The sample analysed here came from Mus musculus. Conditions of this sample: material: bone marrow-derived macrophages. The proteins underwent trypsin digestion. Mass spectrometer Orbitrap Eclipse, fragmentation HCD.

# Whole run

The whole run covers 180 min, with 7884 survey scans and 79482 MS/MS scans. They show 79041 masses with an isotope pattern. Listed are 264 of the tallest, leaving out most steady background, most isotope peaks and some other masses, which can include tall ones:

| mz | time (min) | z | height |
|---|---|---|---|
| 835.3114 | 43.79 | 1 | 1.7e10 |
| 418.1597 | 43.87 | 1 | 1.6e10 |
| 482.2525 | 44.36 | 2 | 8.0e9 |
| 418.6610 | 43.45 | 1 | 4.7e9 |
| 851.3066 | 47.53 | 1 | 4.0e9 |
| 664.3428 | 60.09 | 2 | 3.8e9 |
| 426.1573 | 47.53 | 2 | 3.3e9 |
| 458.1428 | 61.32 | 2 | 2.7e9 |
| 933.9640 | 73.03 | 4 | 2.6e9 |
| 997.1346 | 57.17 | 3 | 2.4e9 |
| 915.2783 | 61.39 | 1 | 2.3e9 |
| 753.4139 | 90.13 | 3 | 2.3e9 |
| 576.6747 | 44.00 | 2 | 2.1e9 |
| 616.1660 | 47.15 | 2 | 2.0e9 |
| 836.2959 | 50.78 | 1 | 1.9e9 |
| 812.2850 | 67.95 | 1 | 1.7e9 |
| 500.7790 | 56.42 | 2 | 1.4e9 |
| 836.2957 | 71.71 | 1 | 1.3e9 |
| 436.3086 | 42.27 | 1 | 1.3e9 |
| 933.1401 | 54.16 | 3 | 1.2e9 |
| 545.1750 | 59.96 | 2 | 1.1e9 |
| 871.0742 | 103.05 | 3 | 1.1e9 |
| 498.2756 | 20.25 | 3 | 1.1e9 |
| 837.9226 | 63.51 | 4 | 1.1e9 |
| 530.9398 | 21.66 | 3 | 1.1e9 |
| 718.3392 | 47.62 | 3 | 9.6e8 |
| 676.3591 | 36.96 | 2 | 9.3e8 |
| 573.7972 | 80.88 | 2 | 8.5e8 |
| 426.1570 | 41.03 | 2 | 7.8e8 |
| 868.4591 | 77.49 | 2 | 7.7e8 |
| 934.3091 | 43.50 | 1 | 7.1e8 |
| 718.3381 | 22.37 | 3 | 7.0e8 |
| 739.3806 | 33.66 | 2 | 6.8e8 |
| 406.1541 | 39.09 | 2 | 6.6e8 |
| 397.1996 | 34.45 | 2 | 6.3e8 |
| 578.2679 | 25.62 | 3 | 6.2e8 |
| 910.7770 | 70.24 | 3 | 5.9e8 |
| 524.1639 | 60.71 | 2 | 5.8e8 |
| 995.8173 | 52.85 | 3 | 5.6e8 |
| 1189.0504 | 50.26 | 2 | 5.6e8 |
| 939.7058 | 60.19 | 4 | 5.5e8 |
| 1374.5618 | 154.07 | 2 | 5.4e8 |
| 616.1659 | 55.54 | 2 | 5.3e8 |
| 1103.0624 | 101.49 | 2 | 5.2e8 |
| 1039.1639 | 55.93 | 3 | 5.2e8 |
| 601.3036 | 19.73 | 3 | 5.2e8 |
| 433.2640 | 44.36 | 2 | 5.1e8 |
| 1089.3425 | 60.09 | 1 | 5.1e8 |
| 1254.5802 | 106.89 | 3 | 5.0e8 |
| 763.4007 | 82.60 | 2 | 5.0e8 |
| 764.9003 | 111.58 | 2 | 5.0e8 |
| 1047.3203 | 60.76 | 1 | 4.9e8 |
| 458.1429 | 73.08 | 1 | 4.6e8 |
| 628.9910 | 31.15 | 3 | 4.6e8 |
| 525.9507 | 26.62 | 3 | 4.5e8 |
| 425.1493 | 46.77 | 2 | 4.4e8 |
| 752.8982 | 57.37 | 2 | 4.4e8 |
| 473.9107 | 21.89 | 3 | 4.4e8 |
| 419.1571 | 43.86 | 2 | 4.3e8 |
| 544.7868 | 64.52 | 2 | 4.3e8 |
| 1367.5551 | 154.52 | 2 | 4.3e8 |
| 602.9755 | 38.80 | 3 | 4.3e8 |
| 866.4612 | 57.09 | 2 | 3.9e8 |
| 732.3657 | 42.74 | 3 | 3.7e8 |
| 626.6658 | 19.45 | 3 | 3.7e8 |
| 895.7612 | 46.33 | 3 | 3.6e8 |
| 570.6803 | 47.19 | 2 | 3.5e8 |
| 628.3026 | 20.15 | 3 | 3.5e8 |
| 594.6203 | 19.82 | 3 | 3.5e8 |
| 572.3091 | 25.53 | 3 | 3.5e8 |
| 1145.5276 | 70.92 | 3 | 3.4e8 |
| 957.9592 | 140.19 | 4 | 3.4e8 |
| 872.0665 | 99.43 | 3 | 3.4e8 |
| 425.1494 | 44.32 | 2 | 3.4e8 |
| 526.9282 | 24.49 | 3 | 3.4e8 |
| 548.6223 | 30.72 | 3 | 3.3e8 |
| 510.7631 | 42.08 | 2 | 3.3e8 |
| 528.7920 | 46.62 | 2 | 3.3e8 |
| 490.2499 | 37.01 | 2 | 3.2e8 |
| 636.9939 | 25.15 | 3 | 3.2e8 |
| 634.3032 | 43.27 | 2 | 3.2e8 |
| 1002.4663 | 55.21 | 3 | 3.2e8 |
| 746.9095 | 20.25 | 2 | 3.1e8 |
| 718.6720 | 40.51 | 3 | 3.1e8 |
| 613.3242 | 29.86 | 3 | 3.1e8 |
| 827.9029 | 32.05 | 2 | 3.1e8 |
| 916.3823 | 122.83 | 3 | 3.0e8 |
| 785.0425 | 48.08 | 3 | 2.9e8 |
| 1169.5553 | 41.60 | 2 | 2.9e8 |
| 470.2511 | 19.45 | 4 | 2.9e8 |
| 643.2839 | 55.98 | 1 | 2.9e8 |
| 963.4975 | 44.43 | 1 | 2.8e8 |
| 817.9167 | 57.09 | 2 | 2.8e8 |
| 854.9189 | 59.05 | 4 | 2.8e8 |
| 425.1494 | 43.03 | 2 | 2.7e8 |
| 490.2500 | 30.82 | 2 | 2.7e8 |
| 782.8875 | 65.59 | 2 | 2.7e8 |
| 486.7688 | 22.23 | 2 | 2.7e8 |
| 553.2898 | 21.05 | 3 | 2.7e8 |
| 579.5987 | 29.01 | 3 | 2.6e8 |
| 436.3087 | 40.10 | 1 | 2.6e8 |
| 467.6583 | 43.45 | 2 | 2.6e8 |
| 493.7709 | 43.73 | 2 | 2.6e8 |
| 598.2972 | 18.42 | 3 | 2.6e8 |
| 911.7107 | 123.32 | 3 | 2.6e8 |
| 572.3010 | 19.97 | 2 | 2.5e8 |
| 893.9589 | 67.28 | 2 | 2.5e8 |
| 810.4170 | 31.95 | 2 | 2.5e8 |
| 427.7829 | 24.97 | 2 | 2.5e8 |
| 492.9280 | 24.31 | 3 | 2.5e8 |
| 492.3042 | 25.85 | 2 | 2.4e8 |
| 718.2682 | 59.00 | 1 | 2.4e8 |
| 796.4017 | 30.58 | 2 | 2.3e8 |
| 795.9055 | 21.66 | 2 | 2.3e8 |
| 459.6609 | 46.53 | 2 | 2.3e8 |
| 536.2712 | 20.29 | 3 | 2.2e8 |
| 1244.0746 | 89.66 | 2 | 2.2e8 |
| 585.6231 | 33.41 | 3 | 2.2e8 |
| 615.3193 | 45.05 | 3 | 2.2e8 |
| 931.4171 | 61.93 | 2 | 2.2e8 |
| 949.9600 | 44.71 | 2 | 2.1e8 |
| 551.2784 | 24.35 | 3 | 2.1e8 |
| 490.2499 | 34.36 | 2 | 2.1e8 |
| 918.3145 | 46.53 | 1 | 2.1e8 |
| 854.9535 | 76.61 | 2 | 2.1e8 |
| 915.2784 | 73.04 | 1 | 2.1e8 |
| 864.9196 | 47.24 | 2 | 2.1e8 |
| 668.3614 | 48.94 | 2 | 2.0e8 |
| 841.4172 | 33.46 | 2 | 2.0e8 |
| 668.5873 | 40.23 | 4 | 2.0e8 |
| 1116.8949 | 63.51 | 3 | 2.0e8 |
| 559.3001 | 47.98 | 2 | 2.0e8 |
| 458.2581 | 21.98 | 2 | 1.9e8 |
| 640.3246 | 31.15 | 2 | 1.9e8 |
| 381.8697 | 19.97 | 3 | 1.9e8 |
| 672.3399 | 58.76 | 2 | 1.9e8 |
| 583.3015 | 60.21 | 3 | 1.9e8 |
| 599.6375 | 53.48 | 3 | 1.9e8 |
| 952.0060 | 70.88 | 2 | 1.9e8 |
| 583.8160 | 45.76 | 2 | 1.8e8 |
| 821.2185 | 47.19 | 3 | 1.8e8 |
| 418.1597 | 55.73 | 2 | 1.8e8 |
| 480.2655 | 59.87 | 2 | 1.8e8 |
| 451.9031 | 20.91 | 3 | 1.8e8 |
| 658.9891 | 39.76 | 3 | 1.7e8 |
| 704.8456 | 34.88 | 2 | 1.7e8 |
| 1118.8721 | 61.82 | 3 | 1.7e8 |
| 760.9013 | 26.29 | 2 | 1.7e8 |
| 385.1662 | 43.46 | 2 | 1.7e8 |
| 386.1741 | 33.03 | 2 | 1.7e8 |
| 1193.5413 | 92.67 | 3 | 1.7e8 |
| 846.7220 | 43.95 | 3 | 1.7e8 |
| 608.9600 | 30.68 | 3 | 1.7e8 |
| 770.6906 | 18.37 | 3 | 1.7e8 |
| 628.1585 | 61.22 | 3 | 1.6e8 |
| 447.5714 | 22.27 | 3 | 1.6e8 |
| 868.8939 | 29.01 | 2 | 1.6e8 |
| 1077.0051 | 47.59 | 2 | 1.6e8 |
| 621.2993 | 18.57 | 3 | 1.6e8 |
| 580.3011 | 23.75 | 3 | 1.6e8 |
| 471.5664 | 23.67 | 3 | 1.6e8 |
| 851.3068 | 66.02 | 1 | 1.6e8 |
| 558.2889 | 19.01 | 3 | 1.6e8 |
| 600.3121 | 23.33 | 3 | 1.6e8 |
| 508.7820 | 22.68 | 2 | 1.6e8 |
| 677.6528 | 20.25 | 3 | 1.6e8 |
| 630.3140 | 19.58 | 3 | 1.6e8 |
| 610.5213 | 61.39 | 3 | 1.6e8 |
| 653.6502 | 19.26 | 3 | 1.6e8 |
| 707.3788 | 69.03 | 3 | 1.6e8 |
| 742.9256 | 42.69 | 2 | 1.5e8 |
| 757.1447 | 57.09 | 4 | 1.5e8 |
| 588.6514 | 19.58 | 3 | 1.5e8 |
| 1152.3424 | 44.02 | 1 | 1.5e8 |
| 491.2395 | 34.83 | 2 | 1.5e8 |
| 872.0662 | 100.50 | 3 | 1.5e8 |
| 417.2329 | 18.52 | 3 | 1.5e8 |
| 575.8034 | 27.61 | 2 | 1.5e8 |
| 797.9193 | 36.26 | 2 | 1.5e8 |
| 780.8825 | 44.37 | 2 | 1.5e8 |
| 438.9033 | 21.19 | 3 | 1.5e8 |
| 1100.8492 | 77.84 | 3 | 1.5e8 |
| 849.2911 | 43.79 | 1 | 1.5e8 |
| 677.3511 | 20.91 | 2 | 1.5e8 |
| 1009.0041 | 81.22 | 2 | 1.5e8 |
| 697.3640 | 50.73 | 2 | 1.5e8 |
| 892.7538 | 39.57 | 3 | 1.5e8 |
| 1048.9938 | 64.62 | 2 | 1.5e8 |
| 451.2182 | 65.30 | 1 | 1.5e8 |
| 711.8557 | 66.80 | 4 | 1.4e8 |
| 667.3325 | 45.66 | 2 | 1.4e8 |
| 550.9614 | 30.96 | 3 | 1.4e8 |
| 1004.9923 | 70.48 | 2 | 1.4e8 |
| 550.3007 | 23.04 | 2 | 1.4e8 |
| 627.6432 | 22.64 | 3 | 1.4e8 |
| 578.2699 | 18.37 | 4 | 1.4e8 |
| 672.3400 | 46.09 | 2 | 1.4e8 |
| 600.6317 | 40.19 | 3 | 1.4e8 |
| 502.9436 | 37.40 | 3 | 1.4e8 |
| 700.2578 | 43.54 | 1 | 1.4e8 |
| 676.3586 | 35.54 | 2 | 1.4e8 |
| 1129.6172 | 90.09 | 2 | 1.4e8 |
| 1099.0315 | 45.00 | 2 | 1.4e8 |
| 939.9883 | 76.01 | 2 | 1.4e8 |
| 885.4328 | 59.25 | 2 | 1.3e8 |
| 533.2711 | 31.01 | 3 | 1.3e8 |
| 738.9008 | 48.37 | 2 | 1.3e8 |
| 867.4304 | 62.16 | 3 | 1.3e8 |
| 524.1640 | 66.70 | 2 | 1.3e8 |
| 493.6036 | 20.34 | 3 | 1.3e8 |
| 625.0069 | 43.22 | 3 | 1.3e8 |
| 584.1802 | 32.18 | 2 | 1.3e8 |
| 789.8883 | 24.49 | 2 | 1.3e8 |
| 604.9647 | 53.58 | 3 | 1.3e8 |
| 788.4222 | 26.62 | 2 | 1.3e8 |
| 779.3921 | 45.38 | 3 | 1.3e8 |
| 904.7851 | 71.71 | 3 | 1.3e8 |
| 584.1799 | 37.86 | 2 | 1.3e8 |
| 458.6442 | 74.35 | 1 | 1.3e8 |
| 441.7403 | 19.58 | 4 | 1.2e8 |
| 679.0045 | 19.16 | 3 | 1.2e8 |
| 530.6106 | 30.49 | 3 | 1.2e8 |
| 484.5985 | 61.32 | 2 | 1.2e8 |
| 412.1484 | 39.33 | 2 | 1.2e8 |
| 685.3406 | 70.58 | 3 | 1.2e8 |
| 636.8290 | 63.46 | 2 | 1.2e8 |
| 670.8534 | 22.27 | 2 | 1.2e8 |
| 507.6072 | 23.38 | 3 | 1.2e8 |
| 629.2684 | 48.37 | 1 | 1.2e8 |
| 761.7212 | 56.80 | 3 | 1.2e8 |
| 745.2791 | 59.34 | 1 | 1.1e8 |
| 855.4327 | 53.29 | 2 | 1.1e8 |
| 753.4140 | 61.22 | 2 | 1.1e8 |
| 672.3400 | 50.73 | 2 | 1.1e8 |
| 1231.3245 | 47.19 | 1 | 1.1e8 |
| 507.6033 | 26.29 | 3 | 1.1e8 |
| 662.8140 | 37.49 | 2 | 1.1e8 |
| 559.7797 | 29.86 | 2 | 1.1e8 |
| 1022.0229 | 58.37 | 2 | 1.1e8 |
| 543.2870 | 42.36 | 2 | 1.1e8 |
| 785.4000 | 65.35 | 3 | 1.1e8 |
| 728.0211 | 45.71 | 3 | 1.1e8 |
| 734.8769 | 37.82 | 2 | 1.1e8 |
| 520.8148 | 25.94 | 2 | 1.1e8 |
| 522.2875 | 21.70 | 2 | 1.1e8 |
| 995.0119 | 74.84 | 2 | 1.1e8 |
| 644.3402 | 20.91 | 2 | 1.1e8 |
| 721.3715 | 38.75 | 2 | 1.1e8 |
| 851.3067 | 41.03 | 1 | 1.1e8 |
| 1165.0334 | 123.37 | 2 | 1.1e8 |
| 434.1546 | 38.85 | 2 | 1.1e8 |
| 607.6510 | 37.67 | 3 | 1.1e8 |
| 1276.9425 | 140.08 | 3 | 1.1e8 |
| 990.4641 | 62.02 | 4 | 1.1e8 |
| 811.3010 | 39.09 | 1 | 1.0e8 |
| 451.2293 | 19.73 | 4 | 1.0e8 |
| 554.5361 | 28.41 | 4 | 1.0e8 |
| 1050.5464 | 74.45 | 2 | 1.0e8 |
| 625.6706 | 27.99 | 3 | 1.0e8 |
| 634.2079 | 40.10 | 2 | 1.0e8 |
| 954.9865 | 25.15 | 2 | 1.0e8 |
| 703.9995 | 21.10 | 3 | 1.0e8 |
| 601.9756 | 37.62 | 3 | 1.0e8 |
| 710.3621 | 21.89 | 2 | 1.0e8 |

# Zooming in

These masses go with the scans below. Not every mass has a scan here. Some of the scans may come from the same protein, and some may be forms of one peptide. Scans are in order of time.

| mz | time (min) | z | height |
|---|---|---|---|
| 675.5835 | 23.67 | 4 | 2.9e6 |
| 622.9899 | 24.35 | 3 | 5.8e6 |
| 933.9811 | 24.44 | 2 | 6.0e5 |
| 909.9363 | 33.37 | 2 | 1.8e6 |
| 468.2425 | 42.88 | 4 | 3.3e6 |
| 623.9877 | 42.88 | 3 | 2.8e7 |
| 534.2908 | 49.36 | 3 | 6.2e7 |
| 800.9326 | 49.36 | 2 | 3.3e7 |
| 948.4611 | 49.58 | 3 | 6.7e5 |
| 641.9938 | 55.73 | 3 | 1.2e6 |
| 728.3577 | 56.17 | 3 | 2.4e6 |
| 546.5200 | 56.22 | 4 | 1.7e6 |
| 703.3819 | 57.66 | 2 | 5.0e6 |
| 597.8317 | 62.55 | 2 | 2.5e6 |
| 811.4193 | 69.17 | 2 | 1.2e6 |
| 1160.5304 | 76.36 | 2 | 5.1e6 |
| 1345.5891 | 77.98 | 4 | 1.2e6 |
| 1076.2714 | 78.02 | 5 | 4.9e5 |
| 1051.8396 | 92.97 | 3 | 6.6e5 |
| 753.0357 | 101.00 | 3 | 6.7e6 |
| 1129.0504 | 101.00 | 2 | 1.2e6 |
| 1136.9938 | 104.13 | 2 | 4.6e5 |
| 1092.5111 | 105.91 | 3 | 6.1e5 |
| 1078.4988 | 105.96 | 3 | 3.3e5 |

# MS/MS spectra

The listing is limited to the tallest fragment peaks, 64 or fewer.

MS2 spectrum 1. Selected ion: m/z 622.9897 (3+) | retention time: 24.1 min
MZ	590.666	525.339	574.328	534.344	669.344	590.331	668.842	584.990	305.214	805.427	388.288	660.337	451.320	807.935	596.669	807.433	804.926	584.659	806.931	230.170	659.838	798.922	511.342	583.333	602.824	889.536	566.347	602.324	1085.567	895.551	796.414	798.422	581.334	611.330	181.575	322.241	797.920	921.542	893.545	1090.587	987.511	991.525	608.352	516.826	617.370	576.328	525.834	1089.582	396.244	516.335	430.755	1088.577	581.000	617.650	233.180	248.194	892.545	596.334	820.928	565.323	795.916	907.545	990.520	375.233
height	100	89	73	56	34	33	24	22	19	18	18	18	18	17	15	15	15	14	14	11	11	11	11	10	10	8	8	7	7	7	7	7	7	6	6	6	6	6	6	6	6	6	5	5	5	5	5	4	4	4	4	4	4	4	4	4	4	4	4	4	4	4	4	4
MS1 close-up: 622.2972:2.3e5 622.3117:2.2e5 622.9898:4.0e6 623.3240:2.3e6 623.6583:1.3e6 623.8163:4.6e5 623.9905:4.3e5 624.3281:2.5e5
Proposed peptides:
1) (+304.21)-RSSRS(+79.97)VEDDK(+304.21): 85%
Source protein: Dual specificity protein kinase CLK3 (Clk3, O35492)
Peak identities:
- y_1+, 451.320
- y_2+, 566.347
- b_4++, 396.244
- y_8-H3PO4++, 611.330
- b_3-H2O+, 617.370
- b_5-H3PO4++, 430.755
- b_8-H3PO4++, 602.324
- b_9-H3PO4++, 659.838
- p-H3PO4+++, 590.331
- intact tag, 305.214
- b_8-H3PO4++ iso1, 602.824
- b_9-H3PO4++ iso1, 660.337

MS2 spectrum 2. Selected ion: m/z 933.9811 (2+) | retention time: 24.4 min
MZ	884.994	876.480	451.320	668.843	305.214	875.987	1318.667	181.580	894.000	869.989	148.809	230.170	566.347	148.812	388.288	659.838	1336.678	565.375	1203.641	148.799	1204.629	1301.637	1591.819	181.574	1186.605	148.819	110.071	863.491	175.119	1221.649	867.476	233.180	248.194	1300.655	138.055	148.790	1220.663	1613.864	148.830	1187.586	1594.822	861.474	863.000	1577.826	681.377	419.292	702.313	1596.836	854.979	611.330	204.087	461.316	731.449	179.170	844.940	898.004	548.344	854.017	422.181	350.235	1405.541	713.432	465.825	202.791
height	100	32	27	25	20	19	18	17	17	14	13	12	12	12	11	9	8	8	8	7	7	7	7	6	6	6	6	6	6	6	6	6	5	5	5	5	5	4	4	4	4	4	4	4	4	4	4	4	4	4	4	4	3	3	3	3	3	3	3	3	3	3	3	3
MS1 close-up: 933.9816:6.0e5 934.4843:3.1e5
Proposed peptides:
1) (+304.21)-RSSRS(+79.97)VEDDK(+304.21): 45%
2) (+304.21)-RSS(+79.97)RSVEDDK(+304.21): 35%
3) (+304.21)-RS(+79.97)SRSVEDDK(+304.21): 20%
The fragments leave the site open.
Source protein: Dual specificity protein kinase CLK3 (Clk3, O35492)
Peak identities (first sequence):
- y_1+, 451.320
- y_2+, 566.347
- y_3+, 681.377
- b_1+, 461.316
- b_2+, 548.344
- b_7+, 1186.605
- b_8+, 1301.637
- y_8-H3PO4+, 1221.649
- y_8-H3PO4++, 611.330
- b_8-H3PO4+, 1203.641
- b_9-H3PO4+, 1318.667
- b_9-H3PO4++, 659.838
- p-H3PO4++, 884.994
- intact tag, 305.214

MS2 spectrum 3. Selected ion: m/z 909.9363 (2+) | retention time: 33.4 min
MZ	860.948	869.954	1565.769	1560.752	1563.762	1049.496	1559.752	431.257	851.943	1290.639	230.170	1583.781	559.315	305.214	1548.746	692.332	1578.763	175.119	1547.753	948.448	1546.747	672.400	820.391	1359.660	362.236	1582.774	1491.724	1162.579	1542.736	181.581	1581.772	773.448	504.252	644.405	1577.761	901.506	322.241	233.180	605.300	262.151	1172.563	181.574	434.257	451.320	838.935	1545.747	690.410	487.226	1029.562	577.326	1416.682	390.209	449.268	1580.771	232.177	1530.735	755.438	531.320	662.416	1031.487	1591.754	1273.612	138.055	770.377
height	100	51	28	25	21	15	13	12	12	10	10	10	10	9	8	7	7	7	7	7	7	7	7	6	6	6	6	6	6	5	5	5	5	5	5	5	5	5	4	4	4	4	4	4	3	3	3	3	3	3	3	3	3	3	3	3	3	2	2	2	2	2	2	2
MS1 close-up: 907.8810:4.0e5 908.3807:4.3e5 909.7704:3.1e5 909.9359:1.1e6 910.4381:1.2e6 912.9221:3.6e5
Proposed peptides:
1) (+304.21)-GS(+79.97)QITQQSTNQSR: 99%
Source protein: Cyclin-dependent kinase 9 (Cdk9, Q99J95)
Peak identities:
- y_1+, 175.119
- y_2+, 262.151
- y_3+, 390.209
- y_4+, 504.252
- y_5+, 605.300
- y_6+, 692.332
- y_7+, 820.391
- y_8+, 948.448
- y_9+, 1049.496
- y_10+, 1162.579
- y_11+, 1290.639
- b_1+, 362.236
- b_4+, 770.377
- y_4-NH3+, 487.226
- y_9-H2O+, 1031.487
- y_11-NH3+, 1273.612
- y_12-H3PO4+, 1359.660
- b_2-H3PO4+, 431.257
- b_3-H3PO4+, 559.315
- b_4-H3PO4+, 672.400
- b_5-H3PO4+, 773.448
- b_6-H3PO4+, 901.506
- b_7-H3PO4+, 1029.562
- p-H3PO4++, 860.948
- intact tag, 305.214

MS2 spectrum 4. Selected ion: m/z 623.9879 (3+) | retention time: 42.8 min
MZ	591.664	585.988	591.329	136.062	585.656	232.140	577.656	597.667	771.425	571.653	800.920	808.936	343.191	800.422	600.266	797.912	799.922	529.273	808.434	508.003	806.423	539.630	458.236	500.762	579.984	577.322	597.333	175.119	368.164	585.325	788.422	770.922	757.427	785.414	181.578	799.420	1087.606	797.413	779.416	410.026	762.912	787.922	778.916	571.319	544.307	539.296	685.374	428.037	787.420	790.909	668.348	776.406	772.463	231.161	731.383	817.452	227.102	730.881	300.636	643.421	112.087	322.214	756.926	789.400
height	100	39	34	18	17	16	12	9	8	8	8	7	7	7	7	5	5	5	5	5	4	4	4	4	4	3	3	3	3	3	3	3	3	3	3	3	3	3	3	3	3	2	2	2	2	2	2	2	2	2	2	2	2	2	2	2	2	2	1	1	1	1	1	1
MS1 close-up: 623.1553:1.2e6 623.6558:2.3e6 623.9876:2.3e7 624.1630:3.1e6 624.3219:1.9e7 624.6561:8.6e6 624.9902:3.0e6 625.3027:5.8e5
Proposed peptides:
1) (+304.21)-RLS(+79.97)ESLDRAPEGR: 98%
Source protein: Mucosa-associated lymphoid tissue lymphoma translocation protein 1 homolog (Malt1, Q2TBA3)
Peak identities:
- y_1+, 175.119
- y_2+, 232.140
- y_4+, 458.236
- y_5+, 529.273
- y_6+, 685.374
- y_6++, 343.191
- y_9++, 500.762
- b_1++, 231.161
- y_6-NH3+, 668.348
- b_3-H3PO4+, 643.421
- b_3-H3PO4++, 322.214
- b_4-H3PO4+, 772.463
- b_7-H3PO4+, 1087.606
- b_7-H3PO4++, 544.307
- b_11-H3PO4++, 770.922
- p-H3PO4+++, 591.329
- imm. R-NH3, 112.087

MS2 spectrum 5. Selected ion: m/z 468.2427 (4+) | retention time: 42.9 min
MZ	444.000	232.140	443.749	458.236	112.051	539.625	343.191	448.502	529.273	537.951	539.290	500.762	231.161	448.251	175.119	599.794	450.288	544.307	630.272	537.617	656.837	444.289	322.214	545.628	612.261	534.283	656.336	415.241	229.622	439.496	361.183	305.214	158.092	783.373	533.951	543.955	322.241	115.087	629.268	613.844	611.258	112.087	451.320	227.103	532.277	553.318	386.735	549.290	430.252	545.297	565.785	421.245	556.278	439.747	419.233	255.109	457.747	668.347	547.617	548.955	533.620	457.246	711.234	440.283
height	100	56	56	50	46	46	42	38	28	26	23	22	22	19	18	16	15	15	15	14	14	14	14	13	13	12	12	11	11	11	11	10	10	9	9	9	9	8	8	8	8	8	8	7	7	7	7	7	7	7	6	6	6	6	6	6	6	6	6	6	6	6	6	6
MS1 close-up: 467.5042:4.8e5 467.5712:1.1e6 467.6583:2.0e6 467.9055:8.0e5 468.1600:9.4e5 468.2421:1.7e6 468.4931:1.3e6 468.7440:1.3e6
Same neutral mass as scan 4, in a different charge state and at about the same time. Shared peaks include that scan's b_1++, y_1+, y_2+, y_4+, y_5+, y_6++ and y_9++.
Proposed peptides:
1) (+304.21)-RLS(+79.97)ESLDRAPEGR: 98%
Source protein: Mucosa-associated lymphoid tissue lymphoma translocation protein 1 homolog (Malt1, Q2TBA3)
Peak identities:
- y_1+, 175.119
- y_2+, 232.140
- y_3+, 361.183
- y_4+, 458.236
- y_4++, 229.622
- y_5+, 529.273
- y_6++, 343.191
- y_8++, 457.246
- y_9++, 500.762
- b_1++, 231.161
- y_1-NH3+, 158.092
- y_6-NH3+, 668.347
- y_7-NH3+, 783.373
- y_10-H2O++, 556.278
- y_11-H3PO4++, 599.794
- y_12-H3PO4++, 656.336
- b_3-H3PO4++, 322.214
- b_4-H3PO4++, 386.735
- b_5-H3PO4++, 430.252
- b_7-H3PO4++, 544.307
- p-H3PO4++++, 443.749
- int. PE, 227.103
- imm. R-NH3, 112.087
- intact tag, 305.214
- p-H3PO4++++ iso1, 444.000
- y_8++ iso1, 457.747
- y_12-H3PO4++ iso1, 656.837

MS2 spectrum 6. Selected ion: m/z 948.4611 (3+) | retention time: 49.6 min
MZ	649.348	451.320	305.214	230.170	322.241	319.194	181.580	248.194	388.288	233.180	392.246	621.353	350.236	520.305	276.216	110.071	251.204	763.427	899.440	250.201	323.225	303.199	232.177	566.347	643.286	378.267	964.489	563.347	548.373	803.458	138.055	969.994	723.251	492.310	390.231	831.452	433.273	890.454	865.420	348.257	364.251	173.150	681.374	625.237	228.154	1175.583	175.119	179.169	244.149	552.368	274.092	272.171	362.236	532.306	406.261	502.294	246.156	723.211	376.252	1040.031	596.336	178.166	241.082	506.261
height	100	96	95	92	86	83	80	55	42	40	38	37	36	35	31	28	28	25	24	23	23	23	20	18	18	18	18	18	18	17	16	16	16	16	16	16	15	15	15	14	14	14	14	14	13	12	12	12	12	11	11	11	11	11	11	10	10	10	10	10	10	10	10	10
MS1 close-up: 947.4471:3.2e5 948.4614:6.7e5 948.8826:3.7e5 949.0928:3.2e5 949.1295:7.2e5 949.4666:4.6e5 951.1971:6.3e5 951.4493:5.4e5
Proposed peptides: none found

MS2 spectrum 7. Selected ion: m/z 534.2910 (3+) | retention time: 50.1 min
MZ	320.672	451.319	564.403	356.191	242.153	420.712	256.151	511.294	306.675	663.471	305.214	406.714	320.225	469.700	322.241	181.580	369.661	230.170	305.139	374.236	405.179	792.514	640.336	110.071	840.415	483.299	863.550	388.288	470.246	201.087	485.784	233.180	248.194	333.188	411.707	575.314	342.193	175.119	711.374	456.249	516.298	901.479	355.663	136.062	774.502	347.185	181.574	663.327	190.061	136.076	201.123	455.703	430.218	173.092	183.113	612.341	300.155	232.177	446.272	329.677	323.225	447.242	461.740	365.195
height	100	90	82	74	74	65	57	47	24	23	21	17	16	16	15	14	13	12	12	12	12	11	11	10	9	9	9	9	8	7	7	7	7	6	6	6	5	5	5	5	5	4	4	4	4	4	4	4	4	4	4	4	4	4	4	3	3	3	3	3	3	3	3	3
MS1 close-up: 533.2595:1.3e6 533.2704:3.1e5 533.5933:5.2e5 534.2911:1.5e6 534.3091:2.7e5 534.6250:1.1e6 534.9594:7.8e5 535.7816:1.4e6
Proposed peptides:
1) (+304.21)-S(+79.97)HEAEVLK(+304.21): 99%
Source protein: Stathmin (Stmn1, P54227)
Peak identities:
- y_1+, 451.319
- y_2+, 564.403
- y_3+, 663.471
- y_4+, 792.514
- y_5+, 863.550
- b_2++, 305.139
- b_3++, 369.661
- b_4++, 405.179
- b_5++, 469.700
- y_4-H2O+, 774.502
- b_2-H3PO4+, 511.294
- b_2-H3PO4++, 256.151
- b_3-H3PO4+, 640.336
- b_3-H3PO4++, 320.672
- b_4-H3PO4+, 711.374
- b_4-H3PO4++, 356.191
- b_5-H3PO4+, 840.415
- b_5-H3PO4++, 420.712
- b_6-H3PO4++, 470.246
- int. EA-CO, 173.092
- int. EA, 201.087
- int. AEV, 300.155
- imm. H, 110.071
- intact tag, 305.214

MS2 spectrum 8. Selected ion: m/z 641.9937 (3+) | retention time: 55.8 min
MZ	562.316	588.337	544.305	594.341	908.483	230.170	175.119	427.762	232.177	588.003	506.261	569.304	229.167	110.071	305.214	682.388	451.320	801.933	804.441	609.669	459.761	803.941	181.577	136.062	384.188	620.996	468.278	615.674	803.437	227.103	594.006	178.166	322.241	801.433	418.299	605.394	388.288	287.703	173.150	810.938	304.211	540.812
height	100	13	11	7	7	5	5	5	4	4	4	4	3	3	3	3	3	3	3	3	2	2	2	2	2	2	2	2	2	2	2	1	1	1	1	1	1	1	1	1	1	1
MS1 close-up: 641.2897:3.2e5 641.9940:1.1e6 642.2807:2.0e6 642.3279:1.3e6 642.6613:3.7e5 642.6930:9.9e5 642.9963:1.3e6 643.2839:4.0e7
Proposed peptides:
1) (+304.21)-LRM(+15.99)QS(+79.97)PELPAPER: 90%
Source protein: Isoform 1 of Protein scribble homolog (Scrib, Q80U72-1) (or a close relative)
Peak identities:
- y_1+, 175.119
- y_5+, 569.304
- y_6+, 682.388
- y_8+, 908.483
- b_1+, 418.299
- b_2++, 287.703
- y_3-NH3+, 384.188
- b_5-H3PO4++, 459.761
- intact tag, 305.214

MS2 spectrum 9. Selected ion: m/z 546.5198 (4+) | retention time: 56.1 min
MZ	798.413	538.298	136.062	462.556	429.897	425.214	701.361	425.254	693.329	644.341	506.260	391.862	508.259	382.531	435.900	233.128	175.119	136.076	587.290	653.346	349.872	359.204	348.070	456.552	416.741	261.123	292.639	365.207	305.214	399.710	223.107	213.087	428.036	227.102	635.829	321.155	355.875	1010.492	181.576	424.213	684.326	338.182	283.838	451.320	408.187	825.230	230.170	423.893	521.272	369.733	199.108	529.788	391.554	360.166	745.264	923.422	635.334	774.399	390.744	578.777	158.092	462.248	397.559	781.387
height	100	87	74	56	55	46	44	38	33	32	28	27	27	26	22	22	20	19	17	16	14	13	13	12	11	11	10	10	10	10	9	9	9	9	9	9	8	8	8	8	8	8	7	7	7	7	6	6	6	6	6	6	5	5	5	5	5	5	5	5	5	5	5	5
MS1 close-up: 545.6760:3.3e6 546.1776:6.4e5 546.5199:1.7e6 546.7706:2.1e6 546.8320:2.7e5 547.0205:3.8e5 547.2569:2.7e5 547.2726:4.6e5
Proposed peptides:
1) (+304.21)-RYRS(+79.97)PEPDPYLSYR: 99%
Source protein: Dual specificity protein kinase CLK3 (Clk3, O35492)
Peak identities:
- y_1+, 175.119
- y_2+, 338.182
- y_3+, 425.214
- y_4+, 538.298
- y_5+, 701.361
- y_6+, 798.413
- y_6++, 399.710
- y_8+, 1010.492
- b_3++, 390.744
- b_6++, 587.290
- b_6+++, 391.862
- b_7+++, 424.213
- b_8++, 693.329
- b_8+++, 462.556
- y_1-NH3+, 158.092
- y_2-NH3+, 321.155
- y_3-NH3+, 408.187
- y_4-NH3+, 521.272
- y_6-NH3+, 781.387
- b_4-H3PO4++, 425.254
- b_6-NH3++, 578.777
- b_8-H3PO4++, 644.341
- b_10-H3PO4++, 774.399
- int. PE-CO, 199.108
- int. PD, 213.087
- int. PE, 227.102
- int. PY-CO, 233.128
- int. PY, 261.123
- imm. Y, 136.076
- intact tag, 305.214

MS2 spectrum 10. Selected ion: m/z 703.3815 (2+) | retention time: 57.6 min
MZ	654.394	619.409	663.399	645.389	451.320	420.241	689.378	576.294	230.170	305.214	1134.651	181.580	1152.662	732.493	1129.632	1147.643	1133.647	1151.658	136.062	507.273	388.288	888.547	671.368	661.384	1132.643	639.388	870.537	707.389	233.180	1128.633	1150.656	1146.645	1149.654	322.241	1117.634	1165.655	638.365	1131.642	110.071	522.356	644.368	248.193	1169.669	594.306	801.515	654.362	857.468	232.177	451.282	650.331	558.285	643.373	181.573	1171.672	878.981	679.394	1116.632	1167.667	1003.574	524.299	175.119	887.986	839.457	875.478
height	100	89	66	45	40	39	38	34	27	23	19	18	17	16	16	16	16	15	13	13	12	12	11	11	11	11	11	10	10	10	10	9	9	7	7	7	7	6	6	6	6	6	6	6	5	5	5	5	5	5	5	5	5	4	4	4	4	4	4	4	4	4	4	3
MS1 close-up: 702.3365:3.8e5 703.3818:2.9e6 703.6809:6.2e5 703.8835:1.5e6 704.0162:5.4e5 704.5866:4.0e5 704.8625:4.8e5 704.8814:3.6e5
Proposed peptides:
1) (+304.21)-DSS(+79.97)LPAK(+304.21): 99%
Source protein: Disintegrin and metalloproteinase domain-containing protein 8 (Adam8, Q05910)
Peak identities:
- y_1+, 451.320
- y_2+, 522.356
- y_3+, 619.409
- y_4+, 732.493
- b_1+, 420.241
- b_2+, 507.273
- y_5-H3PO4+, 801.515
- y_6-H3PO4+, 888.547
- b_3-H3PO4+, 576.294
- b_4-H3PO4+, 689.378
- b_6-H3PO4+, 857.468
- p-H3PO4++, 654.394
- intact tag, 305.214

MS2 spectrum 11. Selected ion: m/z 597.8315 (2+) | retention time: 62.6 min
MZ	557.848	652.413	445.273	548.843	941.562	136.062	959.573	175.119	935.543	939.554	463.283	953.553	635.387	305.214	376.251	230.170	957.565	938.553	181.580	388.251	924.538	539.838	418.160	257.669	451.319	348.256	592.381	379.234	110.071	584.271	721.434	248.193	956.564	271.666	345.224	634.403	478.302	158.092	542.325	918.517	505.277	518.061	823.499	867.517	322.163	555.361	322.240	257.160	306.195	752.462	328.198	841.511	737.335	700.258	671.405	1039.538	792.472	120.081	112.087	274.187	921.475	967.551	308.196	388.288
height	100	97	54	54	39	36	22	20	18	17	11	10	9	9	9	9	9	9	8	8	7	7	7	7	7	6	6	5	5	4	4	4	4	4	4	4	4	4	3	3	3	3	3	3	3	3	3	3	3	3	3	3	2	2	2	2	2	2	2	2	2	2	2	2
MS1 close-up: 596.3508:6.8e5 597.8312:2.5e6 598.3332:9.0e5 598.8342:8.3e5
Proposed peptides:
1) (+304.21)-AS(+79.97)PPLAVR: 99%
Source protein: Mucosa-associated lymphoid tissue lymphoma translocation protein 1 homolog (Malt1, Q2TBA3)
Peak identities:
- y_1+, 175.119
- y_2+, 274.187
- y_3+, 345.224
- y_5+, 555.361
- y_6+, 652.413
- b_1+, 376.251
- b_6+, 921.475
- y_1-NH3+, 158.092
- y_2-NH3+, 257.160
- y_3-NH3+, 328.198
- y_6-NH3+, 635.387
- y_7-H3PO4+, 721.434
- b_2-H3PO4+, 445.273
- b_3-H3PO4+, 542.325
- b_5-H3PO4+, 752.462
- b_6-H3PO4+, 823.499
- a_1+, 348.256
- p-H3PO4++, 548.843
- int. PPL, 308.196
- int. PPLA, 379.234
- int. PPLAV, 478.302
- imm. R-NH3, 112.087
- intact tag, 305.214

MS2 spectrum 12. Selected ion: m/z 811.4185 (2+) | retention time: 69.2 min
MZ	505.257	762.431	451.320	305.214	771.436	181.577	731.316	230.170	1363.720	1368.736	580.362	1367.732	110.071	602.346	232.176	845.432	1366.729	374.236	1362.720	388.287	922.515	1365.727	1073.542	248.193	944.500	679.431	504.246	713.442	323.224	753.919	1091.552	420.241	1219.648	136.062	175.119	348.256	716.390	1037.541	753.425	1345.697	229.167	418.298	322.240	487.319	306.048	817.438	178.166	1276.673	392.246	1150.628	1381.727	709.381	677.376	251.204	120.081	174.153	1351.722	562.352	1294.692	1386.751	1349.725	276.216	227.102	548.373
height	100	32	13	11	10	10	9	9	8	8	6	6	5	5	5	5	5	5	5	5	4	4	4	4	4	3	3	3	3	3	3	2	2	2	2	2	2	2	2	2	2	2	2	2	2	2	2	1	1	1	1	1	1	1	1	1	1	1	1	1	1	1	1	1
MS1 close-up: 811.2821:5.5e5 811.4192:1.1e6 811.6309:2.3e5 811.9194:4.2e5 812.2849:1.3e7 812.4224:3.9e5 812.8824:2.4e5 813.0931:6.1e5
Proposed peptides:
1) (+304.21)-S(+79.97)LDNEVEK(+304.21): 99%
Source protein: Nostrin (Nostrin, Q6WKZ7)
Peak identities:
- y_1+, 451.320
- y_2+, 580.362
- y_3+, 679.431
- y_5+, 922.515
- y_6+, 1037.541
- y_7+, 1150.628
- y_2-H2O+, 562.352
- b_2-H3PO4+, 487.319
- b_3-H3PO4+, 602.346
- b_4-H3PO4+, 716.390
- b_5-H3PO4+, 845.432
- b_6-H3PO4+, 944.500
- b_7-H3PO4+, 1073.542
- p-H3PO4++, 762.431
- intact tag, 305.214

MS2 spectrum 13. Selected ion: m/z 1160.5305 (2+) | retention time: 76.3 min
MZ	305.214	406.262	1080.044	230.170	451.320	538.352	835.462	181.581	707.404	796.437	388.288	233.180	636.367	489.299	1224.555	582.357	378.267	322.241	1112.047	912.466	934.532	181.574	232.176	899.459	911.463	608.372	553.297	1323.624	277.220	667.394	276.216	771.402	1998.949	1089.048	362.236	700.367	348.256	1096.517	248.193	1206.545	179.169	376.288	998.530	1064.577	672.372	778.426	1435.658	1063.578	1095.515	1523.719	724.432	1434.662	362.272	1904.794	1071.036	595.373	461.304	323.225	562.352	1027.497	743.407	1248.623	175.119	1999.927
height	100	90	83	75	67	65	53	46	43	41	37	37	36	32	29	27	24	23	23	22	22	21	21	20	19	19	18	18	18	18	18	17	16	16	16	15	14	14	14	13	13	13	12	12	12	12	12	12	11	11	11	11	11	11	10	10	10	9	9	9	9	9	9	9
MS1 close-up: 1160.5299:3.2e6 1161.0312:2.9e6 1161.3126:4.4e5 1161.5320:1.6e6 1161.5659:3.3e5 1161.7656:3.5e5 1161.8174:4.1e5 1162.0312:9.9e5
Proposed peptides:
1) (+304.21)-TM(+15.99)FAQVES(+79.97)DDEESK(+304.21): 99%
Source protein: WD repeat-containing protein 70 (Wdr70, Q3TWF6)
Peak identities:
- y_1+, 451.320
- y_2+, 538.352
- y_3+, 667.394
- y_4+, 796.437
- y_5+, 911.463
- b_1+, 406.262
- b_2+, 553.297
- b_3+, 700.367
- b_4+, 771.402
- b_5+, 899.459
- b_6+, 998.530
- y_4-H2O+, 778.426
- y_7-H3PO4+, 1095.515
- y_8-H3PO4+, 1224.555
- y_9-H3PO4+, 1323.624
- b_2-CH4SO+, 489.299
- b_3-CH4SO+, 636.367
- b_4-CH4SO+, 707.404
- b_5-CH4SO+, 835.462
- b_6-CH4SO+, 934.532
- b_7-CH4SO+, 1063.578
- a_1+, 378.267
- a_3+, 672.372
- a_4+, 743.407
- intact tag, 305.214
- b_7-CH4SO+ iso1, 1064.577
- y_7-H3PO4+ iso1, 1096.517

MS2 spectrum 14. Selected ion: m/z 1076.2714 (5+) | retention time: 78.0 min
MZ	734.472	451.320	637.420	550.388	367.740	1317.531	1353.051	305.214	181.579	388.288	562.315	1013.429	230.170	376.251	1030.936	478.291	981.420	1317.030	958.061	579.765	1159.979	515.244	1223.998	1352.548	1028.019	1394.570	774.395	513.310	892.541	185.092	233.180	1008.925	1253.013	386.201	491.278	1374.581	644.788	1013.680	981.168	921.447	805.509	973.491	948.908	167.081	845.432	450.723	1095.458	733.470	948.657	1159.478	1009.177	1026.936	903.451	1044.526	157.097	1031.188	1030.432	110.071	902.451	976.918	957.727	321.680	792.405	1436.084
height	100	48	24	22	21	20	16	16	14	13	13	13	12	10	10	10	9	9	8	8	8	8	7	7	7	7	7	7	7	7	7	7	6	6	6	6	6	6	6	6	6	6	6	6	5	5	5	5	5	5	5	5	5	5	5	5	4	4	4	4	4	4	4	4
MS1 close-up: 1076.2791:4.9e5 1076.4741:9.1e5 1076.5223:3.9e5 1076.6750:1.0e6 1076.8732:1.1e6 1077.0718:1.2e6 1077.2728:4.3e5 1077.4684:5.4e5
Proposed peptides:
1) (+304.21)-AHEEEEEEEEENRDEEEGEAT(+79.97)T(+79.97)EEDDK(+304.21)EEAVASAPSVK(+304.21): 70%
2) (+304.21)-AHEEEEEEEEENRDEEEGEATT(+79.97)EEDDK(+304.21)EEAVAS(+79.97)APSVK(+304.21): 10%
3) (+304.21)-AHEEEEEEEEENRDEEEGEAT(+79.97)TEEDDK(+304.21)EEAVAS(+79.97)APSVK(+304.21): 10%
The fragments leave the site open.
Source protein: Isoform 1 of Protein scribble homolog (Scrib, Q80U72-1) (or a close relative)
Peak identities (first sequence):
- y_1+, 451.320
- y_2+, 550.388
- y_3+, 637.420
- y_4+, 734.472
- y_4++, 367.740
- y_5+, 805.509
- y_6+, 892.541
- b_1+, 376.251
- b_2+, 513.310
- b_3++, 321.680
- b_4++, 386.201
- b_5++, 450.723
- b_6++, 515.244
- b_7++, 579.765
- b_14++, 1030.432
- b_16++, 1159.478
- b_17++, 1223.998
- b_19++, 1317.030
- b_20++, 1352.548
- int. PS-CO, 157.097
- int. PS-H2O, 167.081
- int. PS, 185.092
- int. EDDK(+304.21), 792.405
- imm. H, 110.071
- intact tag, 305.214
- b_14++ iso1, 1030.936
- b_16++ iso1, 1159.979
- b_19++ iso1, 1317.531
- b_20++ iso1, 1353.051

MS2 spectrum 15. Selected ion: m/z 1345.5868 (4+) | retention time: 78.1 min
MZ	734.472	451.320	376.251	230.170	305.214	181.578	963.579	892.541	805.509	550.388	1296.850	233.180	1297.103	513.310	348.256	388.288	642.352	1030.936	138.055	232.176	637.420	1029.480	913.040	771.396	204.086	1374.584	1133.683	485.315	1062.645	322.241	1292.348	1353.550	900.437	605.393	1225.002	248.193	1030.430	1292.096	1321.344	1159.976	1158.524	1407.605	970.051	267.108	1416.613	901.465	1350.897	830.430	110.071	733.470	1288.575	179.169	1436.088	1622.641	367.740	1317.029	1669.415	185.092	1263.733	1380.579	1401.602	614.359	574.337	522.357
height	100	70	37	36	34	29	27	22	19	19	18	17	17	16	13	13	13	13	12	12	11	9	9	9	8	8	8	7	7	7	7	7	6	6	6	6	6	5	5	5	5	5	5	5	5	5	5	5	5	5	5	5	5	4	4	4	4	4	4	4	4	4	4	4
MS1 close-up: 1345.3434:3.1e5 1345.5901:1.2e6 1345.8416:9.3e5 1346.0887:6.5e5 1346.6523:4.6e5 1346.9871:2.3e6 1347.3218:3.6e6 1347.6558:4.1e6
Proposed peptides:
1) (+304.21)-AHEEEEEEEEENRDEEEGEAT(+79.97)T(+79.97)EEDDK(+304.21)EEAVASAPSVK(+304.21) via the M+2 peak: 95%
Source protein: Isoform 1 of Protein scribble homolog (Scrib, Q80U72-1) (or a close relative)
Peak identities:
- y_1+, 451.320
- y_2+, 550.388
- y_3+, 637.420
- y_4+, 734.472
- y_4++, 367.740
- y_5+, 805.509
- y_6+, 892.541
- y_7+, 963.579
- y_8+, 1062.645
- y_9+, 1133.683
- y_13++, 970.051
- b_1+, 376.251
- b_2+, 513.310
- b_3+, 642.352
- b_4+, 771.396
- b_5+, 900.437
- b_6+, 1029.480
- b_7+, 1158.524
- b_9+, 1416.613
- b_14++, 1030.430
- b_19++, 1317.029
- a_1+, 348.256
- a_2+, 485.315
- a_3+, 614.359
- int. PS, 185.092
- int. HE, 267.108
- imm. H, 110.071
- intact tag, 305.214
- b_14++ iso1, 1030.936

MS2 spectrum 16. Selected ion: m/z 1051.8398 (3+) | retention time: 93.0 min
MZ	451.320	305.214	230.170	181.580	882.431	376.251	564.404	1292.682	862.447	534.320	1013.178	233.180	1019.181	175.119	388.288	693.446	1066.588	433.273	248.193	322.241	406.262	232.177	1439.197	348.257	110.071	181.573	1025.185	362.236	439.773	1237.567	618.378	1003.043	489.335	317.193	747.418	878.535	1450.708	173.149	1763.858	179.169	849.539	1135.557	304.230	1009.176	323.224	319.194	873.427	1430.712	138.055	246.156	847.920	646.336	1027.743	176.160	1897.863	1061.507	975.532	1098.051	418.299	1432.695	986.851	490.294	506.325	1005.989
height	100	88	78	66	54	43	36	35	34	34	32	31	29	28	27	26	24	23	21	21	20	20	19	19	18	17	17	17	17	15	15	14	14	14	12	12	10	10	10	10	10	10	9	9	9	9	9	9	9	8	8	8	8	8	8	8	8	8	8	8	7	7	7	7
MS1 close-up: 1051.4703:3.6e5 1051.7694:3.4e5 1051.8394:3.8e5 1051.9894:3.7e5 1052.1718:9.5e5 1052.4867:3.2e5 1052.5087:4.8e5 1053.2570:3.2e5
Proposed peptides:
1) (+304.21)-ALEEDLC(+57.02)RQTSSS(+79.97)PEGC(+57.02)GVEIK(+304.21): 95%
Source protein: DNA repair endonuclease XPF (Ercc4, Q9QZD4)
Peak identities:
- y_1+, 451.320
- y_2+, 564.404
- y_3+, 693.446
- y_5+, 849.539
- y_7+, 1066.588
- y_9+, 1292.682
- b_1+, 376.251
- b_2+, 489.335
- b_3+, 618.378
- b_4+, 747.418
- b_5+, 862.447
- b_6+, 975.532
- b_7+, 1135.557
- b_8++, 646.336
- b_12++, 847.920
- b_13-H3PO4+, 1763.858
- b_13-H3PO4++, 882.431
- a_1+, 348.257
- p-H3PO4+++, 1019.181
- intact tag, 305.214

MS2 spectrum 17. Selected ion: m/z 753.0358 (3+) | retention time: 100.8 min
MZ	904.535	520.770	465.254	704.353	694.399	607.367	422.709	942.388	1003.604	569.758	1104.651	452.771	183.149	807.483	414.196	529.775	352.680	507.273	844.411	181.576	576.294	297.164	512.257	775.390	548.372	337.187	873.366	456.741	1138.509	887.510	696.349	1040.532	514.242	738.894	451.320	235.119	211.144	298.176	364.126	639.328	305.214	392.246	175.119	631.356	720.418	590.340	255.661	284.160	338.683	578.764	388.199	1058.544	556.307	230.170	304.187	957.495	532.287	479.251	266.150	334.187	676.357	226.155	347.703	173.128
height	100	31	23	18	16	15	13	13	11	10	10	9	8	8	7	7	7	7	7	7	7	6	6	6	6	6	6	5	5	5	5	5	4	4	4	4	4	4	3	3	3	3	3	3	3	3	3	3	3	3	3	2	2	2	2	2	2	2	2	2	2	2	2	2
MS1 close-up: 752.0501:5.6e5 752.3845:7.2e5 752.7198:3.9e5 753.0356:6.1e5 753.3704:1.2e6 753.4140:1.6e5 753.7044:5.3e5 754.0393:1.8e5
Proposed peptides:
1) (+304.21)-SDS(+79.97)QAS(+79.97)LTVPLSPHVVR: 98%
Source protein: Guanine nucleotide exchange protein SMCR8 (Smcr8, Q3UMB5)
Peak identities:
- y_1+, 175.119
- y_4++, 255.661
- y_5+, 607.367
- y_5++, 304.187
- y_6+, 694.399
- y_6++, 347.703
- y_7+, 807.483
- y_8+, 904.535
- y_8++, 452.771
- y_9+, 1003.604
- y_10+, 1104.651
- b_1+, 392.246
- b_2+, 507.273
- b_5+, 873.366
- y_5-NH3+, 590.340
- y_8-NH3+, 887.510
- b_3-H3PO4+, 576.294
- b_4-H3PO4+, 704.353
- b_5-H3PO4+, 775.390
- b_6-H3PO4+, 942.388
- int. PL-CO, 183.149
- int. PL, 211.144
- int. PH, 235.119
- int. TVP, 298.176
- int. PHV, 334.187
- int. PLSPH, 532.287
- int. PLSPHV, 631.356
- intact tag, 305.214

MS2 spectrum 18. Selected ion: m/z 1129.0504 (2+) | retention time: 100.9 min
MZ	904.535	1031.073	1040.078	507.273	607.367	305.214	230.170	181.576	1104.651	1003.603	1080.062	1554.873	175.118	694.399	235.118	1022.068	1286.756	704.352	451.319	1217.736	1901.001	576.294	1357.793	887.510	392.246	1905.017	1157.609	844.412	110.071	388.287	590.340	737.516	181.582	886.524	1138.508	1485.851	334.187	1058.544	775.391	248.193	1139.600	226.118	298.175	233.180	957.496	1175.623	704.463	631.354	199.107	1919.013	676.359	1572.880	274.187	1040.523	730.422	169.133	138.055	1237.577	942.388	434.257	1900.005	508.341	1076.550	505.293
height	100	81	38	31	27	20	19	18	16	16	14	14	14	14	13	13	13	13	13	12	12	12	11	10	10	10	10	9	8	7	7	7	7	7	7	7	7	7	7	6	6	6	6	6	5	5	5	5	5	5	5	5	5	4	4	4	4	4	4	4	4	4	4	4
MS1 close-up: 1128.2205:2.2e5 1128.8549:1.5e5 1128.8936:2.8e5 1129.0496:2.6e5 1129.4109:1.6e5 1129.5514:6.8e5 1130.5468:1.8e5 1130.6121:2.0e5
Same neutral mass as scan 17, at another charge and at about the same time. Shared peaks include scan 17's b_1+, b_2+, y_1+, y_5+, y_6+, y_8+, y_9+ and y_10+.
Proposed peptides:
1) (+304.21)-SDS(+79.97)QAS(+79.97)LTVPLSPHVVR: 98%
Source protein: Guanine nucleotide exchange protein SMCR8 (Smcr8, Q3UMB5)
Peak identities:
- y_1+, 175.118
- y_2+, 274.187
- y_5+, 607.367
- y_6+, 694.399
- y_8+, 904.535
- y_9+, 1003.603
- y_10+, 1104.651
- y_11+, 1217.736
- b_1+, 392.246
- b_2+, 507.273
- y_5-NH3+, 590.340
- y_8-H2O+, 886.524
- y_8-NH3+, 887.510
- y_12-H3PO4+, 1286.756
- y_13-H3PO4+, 1357.793
- y_14-H3PO4+, 1485.851
- b_3-H3PO4+, 576.294
- b_4-H3PO4+, 704.352
- b_5-H3PO4+, 775.391
- b_6-H3PO4+, 942.388
- p-H3PO4++, 1080.062
- int. PH, 235.118
- int. TVP, 298.175
- int. PHV, 334.187
- int. PLSPHV, 631.354
- imm. H, 110.071
- intact tag, 305.214

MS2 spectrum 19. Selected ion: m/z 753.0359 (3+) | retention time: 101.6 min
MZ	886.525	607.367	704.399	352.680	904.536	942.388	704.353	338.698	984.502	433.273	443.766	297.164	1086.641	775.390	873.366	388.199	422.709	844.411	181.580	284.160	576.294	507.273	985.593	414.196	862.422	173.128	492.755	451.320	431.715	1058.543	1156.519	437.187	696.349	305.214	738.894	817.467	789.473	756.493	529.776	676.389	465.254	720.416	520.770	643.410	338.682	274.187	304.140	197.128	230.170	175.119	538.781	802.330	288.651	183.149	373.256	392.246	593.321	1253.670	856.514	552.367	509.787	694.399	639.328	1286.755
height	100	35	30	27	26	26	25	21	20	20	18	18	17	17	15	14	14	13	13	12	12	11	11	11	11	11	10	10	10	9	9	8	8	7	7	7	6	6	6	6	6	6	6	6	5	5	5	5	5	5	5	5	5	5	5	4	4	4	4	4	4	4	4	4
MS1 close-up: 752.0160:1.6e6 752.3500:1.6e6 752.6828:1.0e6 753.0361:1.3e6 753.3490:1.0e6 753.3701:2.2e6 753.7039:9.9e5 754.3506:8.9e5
Same precursor as scan 17. A modification may sit on another residue here, which would move the fragments between the two sites. Recurring here: that scan's b_1+, b_2+, b_5+, y_1+ and y_5+.
Proposed peptides:
1) (+304.21)-SDS(+79.97)QASLTVPLS(+79.97)PHVVR: 98%
Source protein: Guanine nucleotide exchange protein SMCR8 (Smcr8, Q3UMB5)
Peak identities:
- y_1+, 175.119
- y_2+, 274.187
- y_3+, 373.256
- y_5+, 607.367
- y_8+, 984.502
- y_8++, 492.755
- b_1+, 392.246
- b_2+, 507.273
- b_4+, 802.330
- b_5+, 873.366
- y_6-H3PO4+, 676.389
- y_6-H3PO4++, 338.698
- y_7-H3PO4+, 789.473
- y_8-H3PO4+, 886.525
- y_8-H3PO4++, 443.766
- y_9-H3PO4+, 985.593
- y_10-H3PO4+, 1086.641
- y_12-H3PO4+, 1286.755
- b_3-H3PO4+, 576.294
- b_4-H3PO4+, 704.353
- b_5-H3PO4+, 775.390
- b_6-H3PO4+, 862.422
- b_6-H2O+, 942.388
- b_8-H2O+, 1156.519
- int. VP, 197.128
- intact tag, 305.214

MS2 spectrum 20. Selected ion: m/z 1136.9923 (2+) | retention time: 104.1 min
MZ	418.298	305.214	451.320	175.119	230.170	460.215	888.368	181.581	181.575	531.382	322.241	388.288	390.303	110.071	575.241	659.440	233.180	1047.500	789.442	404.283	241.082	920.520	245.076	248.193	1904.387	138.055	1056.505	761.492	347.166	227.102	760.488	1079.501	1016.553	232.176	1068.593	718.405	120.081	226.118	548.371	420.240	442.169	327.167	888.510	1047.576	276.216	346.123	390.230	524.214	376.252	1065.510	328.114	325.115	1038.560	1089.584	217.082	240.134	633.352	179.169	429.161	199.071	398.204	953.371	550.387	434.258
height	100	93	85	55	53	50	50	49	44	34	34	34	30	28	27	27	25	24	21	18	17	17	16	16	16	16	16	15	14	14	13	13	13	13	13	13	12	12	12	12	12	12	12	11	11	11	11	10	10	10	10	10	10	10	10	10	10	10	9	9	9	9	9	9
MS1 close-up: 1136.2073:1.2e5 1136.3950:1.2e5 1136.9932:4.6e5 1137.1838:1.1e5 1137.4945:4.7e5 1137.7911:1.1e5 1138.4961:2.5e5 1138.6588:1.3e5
Proposed peptides:
1) (+304.21)-LLQTC(+57.02)FSS(+79.97)PTDDSM(+15.99)DR: 50%
2) (+304.21)-LLQTC(+57.02)FS(+79.97)SPTDDSM(+15.99)DR: 30%
3) (+304.21)-LLQTC(+57.02)FSSPT(+79.97)DDSM(+15.99)DR: 10%
The fragments leave the site open.
Source protein: Hsp70-binding protein 1 (Hspbp1, Q99P31)
Peak identities (first sequence):
- y_1+, 175.119
- y_4+, 524.214
- b_1+, 418.298
- b_2+, 531.382
- b_3+, 659.440
- b_4+, 760.488
- b_5+, 920.520
- y_4-CH4SO+, 460.215
- y_5-CH4SO+, 575.241
- y_8-CH4SO+, 888.368
- a_1+, 390.303
- int. PTDD, 429.161
- imm. F, 120.081
- intact tag, 305.214

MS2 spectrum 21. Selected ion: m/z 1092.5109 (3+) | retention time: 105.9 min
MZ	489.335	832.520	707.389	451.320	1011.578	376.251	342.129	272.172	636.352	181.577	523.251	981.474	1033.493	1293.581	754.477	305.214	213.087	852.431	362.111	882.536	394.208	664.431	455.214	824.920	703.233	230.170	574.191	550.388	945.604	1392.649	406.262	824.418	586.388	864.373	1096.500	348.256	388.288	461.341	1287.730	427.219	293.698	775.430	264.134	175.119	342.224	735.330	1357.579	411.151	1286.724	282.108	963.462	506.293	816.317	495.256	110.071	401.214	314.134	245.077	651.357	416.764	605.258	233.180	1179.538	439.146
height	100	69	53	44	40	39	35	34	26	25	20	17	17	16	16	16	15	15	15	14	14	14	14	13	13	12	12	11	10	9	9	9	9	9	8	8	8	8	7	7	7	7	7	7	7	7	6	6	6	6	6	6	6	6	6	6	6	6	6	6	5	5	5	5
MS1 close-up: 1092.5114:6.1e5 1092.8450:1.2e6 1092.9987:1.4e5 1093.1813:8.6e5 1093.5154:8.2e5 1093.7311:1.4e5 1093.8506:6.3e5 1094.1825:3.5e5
Proposed peptides:
1) (+304.21)-TTEAPC(+57.02)S(+79.97)PGSQQPPS(+79.97)PDELPANVK(+304.21): 85%
Source protein: Isoform 1 of Protein scribble homolog (Scrib, Q80U72-1)
Peak identities:
- y_1+, 451.320
- y_2+, 550.388
- y_3+, 664.431
- y_5+, 832.520
- y_5++, 416.764
- y_6+, 945.604
- y_9+, 1286.724
- y_12++, 824.418
- b_1+, 406.262
- b_3+, 636.352
- b_4+, 707.389
- y_12-H3PO4++, 775.430
- b_7-H3PO4+, 1033.493
- int. PDE, 342.129
- int. PPS(+79.97), 362.111
- int. PDEL, 455.214
- int. PPS(+79.97)PD, 574.191
- int. PPS(+79.97)PDE, 703.233
- intact tag, 305.214
- y_12++ iso1, 824.920
- y_9+ iso1, 1287.730

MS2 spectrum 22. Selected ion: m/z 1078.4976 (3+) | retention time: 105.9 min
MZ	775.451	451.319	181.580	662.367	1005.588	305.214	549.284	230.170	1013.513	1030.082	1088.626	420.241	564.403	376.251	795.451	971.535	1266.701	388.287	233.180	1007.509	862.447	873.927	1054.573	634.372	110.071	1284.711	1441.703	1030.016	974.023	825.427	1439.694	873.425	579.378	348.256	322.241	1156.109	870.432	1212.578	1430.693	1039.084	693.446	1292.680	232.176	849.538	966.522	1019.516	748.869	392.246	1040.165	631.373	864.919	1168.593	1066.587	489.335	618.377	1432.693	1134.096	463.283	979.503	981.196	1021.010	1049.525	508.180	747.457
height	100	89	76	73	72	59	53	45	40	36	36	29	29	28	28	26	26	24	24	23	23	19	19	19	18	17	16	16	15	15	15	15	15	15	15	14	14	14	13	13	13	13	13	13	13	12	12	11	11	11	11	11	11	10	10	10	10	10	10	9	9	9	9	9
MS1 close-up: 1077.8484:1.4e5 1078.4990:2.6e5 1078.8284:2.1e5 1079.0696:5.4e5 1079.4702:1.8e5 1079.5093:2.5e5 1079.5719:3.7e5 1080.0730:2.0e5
Proposed peptides:
1) (+304.21)-ALEEDLC(+57.02)RQTSS(+79.97)S(+79.97)PEGC(+57.02)GVEIK(+304.21): 35%
2) (+304.21)-ALEEDLC(+57.02)RQTS(+79.97)SS(+79.97)PEGC(+57.02)GVEIK(+304.21): 30%
3) (+304.21)-ALEEDLC(+57.02)RQT(+79.97)SSS(+79.97)PEGC(+57.02)GVEIK(+304.21): 10%
4) (+304.21)-ALEEDLC(+57.02)RQTS(+79.97)S(+79.97)SPEGC(+57.02)GVEIK(+304.21): 5%
The fragments leave the site open.
Source protein: DNA repair endonuclease XPF (Ercc4, Q9QZD4)
Peak identities (first sequence):
- y_1+, 451.319
- y_2+, 564.403
- y_3+, 693.446
- y_5+, 849.538
- y_7+, 1066.587
- y_9+, 1292.680
- b_1+, 376.251
- b_2+, 489.335
- b_3+, 618.377
- b_5+, 862.447
- a_1+, 348.256
- intact tag, 305.214

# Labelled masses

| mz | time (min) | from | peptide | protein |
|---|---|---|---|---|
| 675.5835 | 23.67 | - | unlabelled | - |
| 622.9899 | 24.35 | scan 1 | (+304.21)-RSSRS(+79.97)VEDDK(+304.21) | Clk3 |
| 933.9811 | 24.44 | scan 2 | (+304.21)-RSSRS(+79.97)VEDDK(+304.21) (site uncertain) | Clk3 |
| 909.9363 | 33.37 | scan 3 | (+304.21)-GS(+79.97)QITQQSTNQSR | Cdk9 |
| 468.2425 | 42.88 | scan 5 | (+304.21)-RLS(+79.97)ESLDRAPEGR | Malt1 |
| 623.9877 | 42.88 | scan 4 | (+304.21)-RLS(+79.97)ESLDRAPEGR | Malt1 |
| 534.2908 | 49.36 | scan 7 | (+304.21)-S(+79.97)HEAEVLK(+304.21) | Stmn1 |
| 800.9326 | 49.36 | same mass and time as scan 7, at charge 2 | (+304.21)-S(+79.97)HEAEVLK(+304.21) | Stmn1 |
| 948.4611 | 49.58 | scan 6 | unlabelled | - |
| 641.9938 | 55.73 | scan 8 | (+304.21)-LRM(+15.99)QS(+79.97)PELPAPER | Scrib (or a close relative) |
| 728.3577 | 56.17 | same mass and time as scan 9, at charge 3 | (+304.21)-RYRS(+79.97)PEPDPYLSYR | Clk3 |
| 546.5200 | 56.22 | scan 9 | (+304.21)-RYRS(+79.97)PEPDPYLSYR | Clk3 |
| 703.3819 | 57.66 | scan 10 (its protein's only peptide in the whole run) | (+304.21)-DSS(+79.97)LPAK(+304.21) | Adam8 (rests on one peptide) |
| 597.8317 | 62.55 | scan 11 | (+304.21)-AS(+79.97)PPLAVR | Malt1 |
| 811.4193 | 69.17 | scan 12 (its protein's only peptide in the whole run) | (+304.21)-S(+79.97)LDNEVEK(+304.21) | Nostrin (rests on one peptide) |
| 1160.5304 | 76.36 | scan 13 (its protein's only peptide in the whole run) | (+304.21)-TM(+15.99)FAQVES(+79.97)DDEESK(+304.21) | Wdr70 (rests on one peptide) |
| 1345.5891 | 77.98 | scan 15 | (+304.21)-AHEEEEEEEEENRDEEEGEAT(+79.97)T(+79.97)EEDDK(+304.21)EEAVASAPSVK(+304.21) via the M+2 peak | Scrib (or a close relative) |
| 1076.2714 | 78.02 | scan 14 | (+304.21)-AHEEEEEEEEENRDEEEGEAT(+79.97)T(+79.97)EEDDK(+304.21)EEAVASAPSVK(+304.21) (site uncertain) | Scrib (or a close relative) |
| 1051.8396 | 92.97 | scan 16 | (+304.21)-ALEEDLC(+57.02)RQTSSS(+79.97)PEGC(+57.02)GVEIK(+304.21) | Ercc4 |
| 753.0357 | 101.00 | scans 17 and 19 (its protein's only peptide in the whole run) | (+304.21)-SDS(+79.97)QASLTVPLS(+79.97)PHVVR | Smcr8 (rests on one peptide) |
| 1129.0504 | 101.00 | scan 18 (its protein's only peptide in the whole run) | (+304.21)-SDS(+79.97)QAS(+79.97)LTVPLSPHVVR | Smcr8 (rests on one peptide) |
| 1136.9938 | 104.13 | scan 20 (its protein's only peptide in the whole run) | (+304.21)-LLQTC(+57.02)FSS(+79.97)PTDDSM(+15.99)DR (site uncertain) | Hspbp1 (rests on one peptide) |
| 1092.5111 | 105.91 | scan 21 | (+304.21)-TTEAPC(+57.02)S(+79.97)PGSQQPPS(+79.97)PDELPANVK(+304.21) | Scrib |
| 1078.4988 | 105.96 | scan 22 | (+304.21)-ALEEDLC(+57.02)RQTSS(+79.97)S(+79.97)PEGC(+57.02)GVEIK(+304.21) (site uncertain) | Ercc4 |

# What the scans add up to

- Scans 1, 2 and 9: 2 peptides of Dual specificity protein kinase CLK3 (Clk3, O35492). These scans cover residues 6-19 and 131-140 of its 490 residues.
- Scans 4, 5 and 11: 2 peptides of Mucosa-associated lymphoid tissue lymphoma translocation protein 1 homolog (Malt1, Q2TBA3). These scans cover residues 10-17 and 46-58 of its 832 residues.
- Scans 8, 14, 15 and 21: 3 peptides of Isoform 1 of Protein scribble homolog (Scrib, Q80U72-1). These scans cover residues 654-691, 1278-1301 and 1453-1465 of its 1612 residues. 2 of the peptides could also come from a close relative.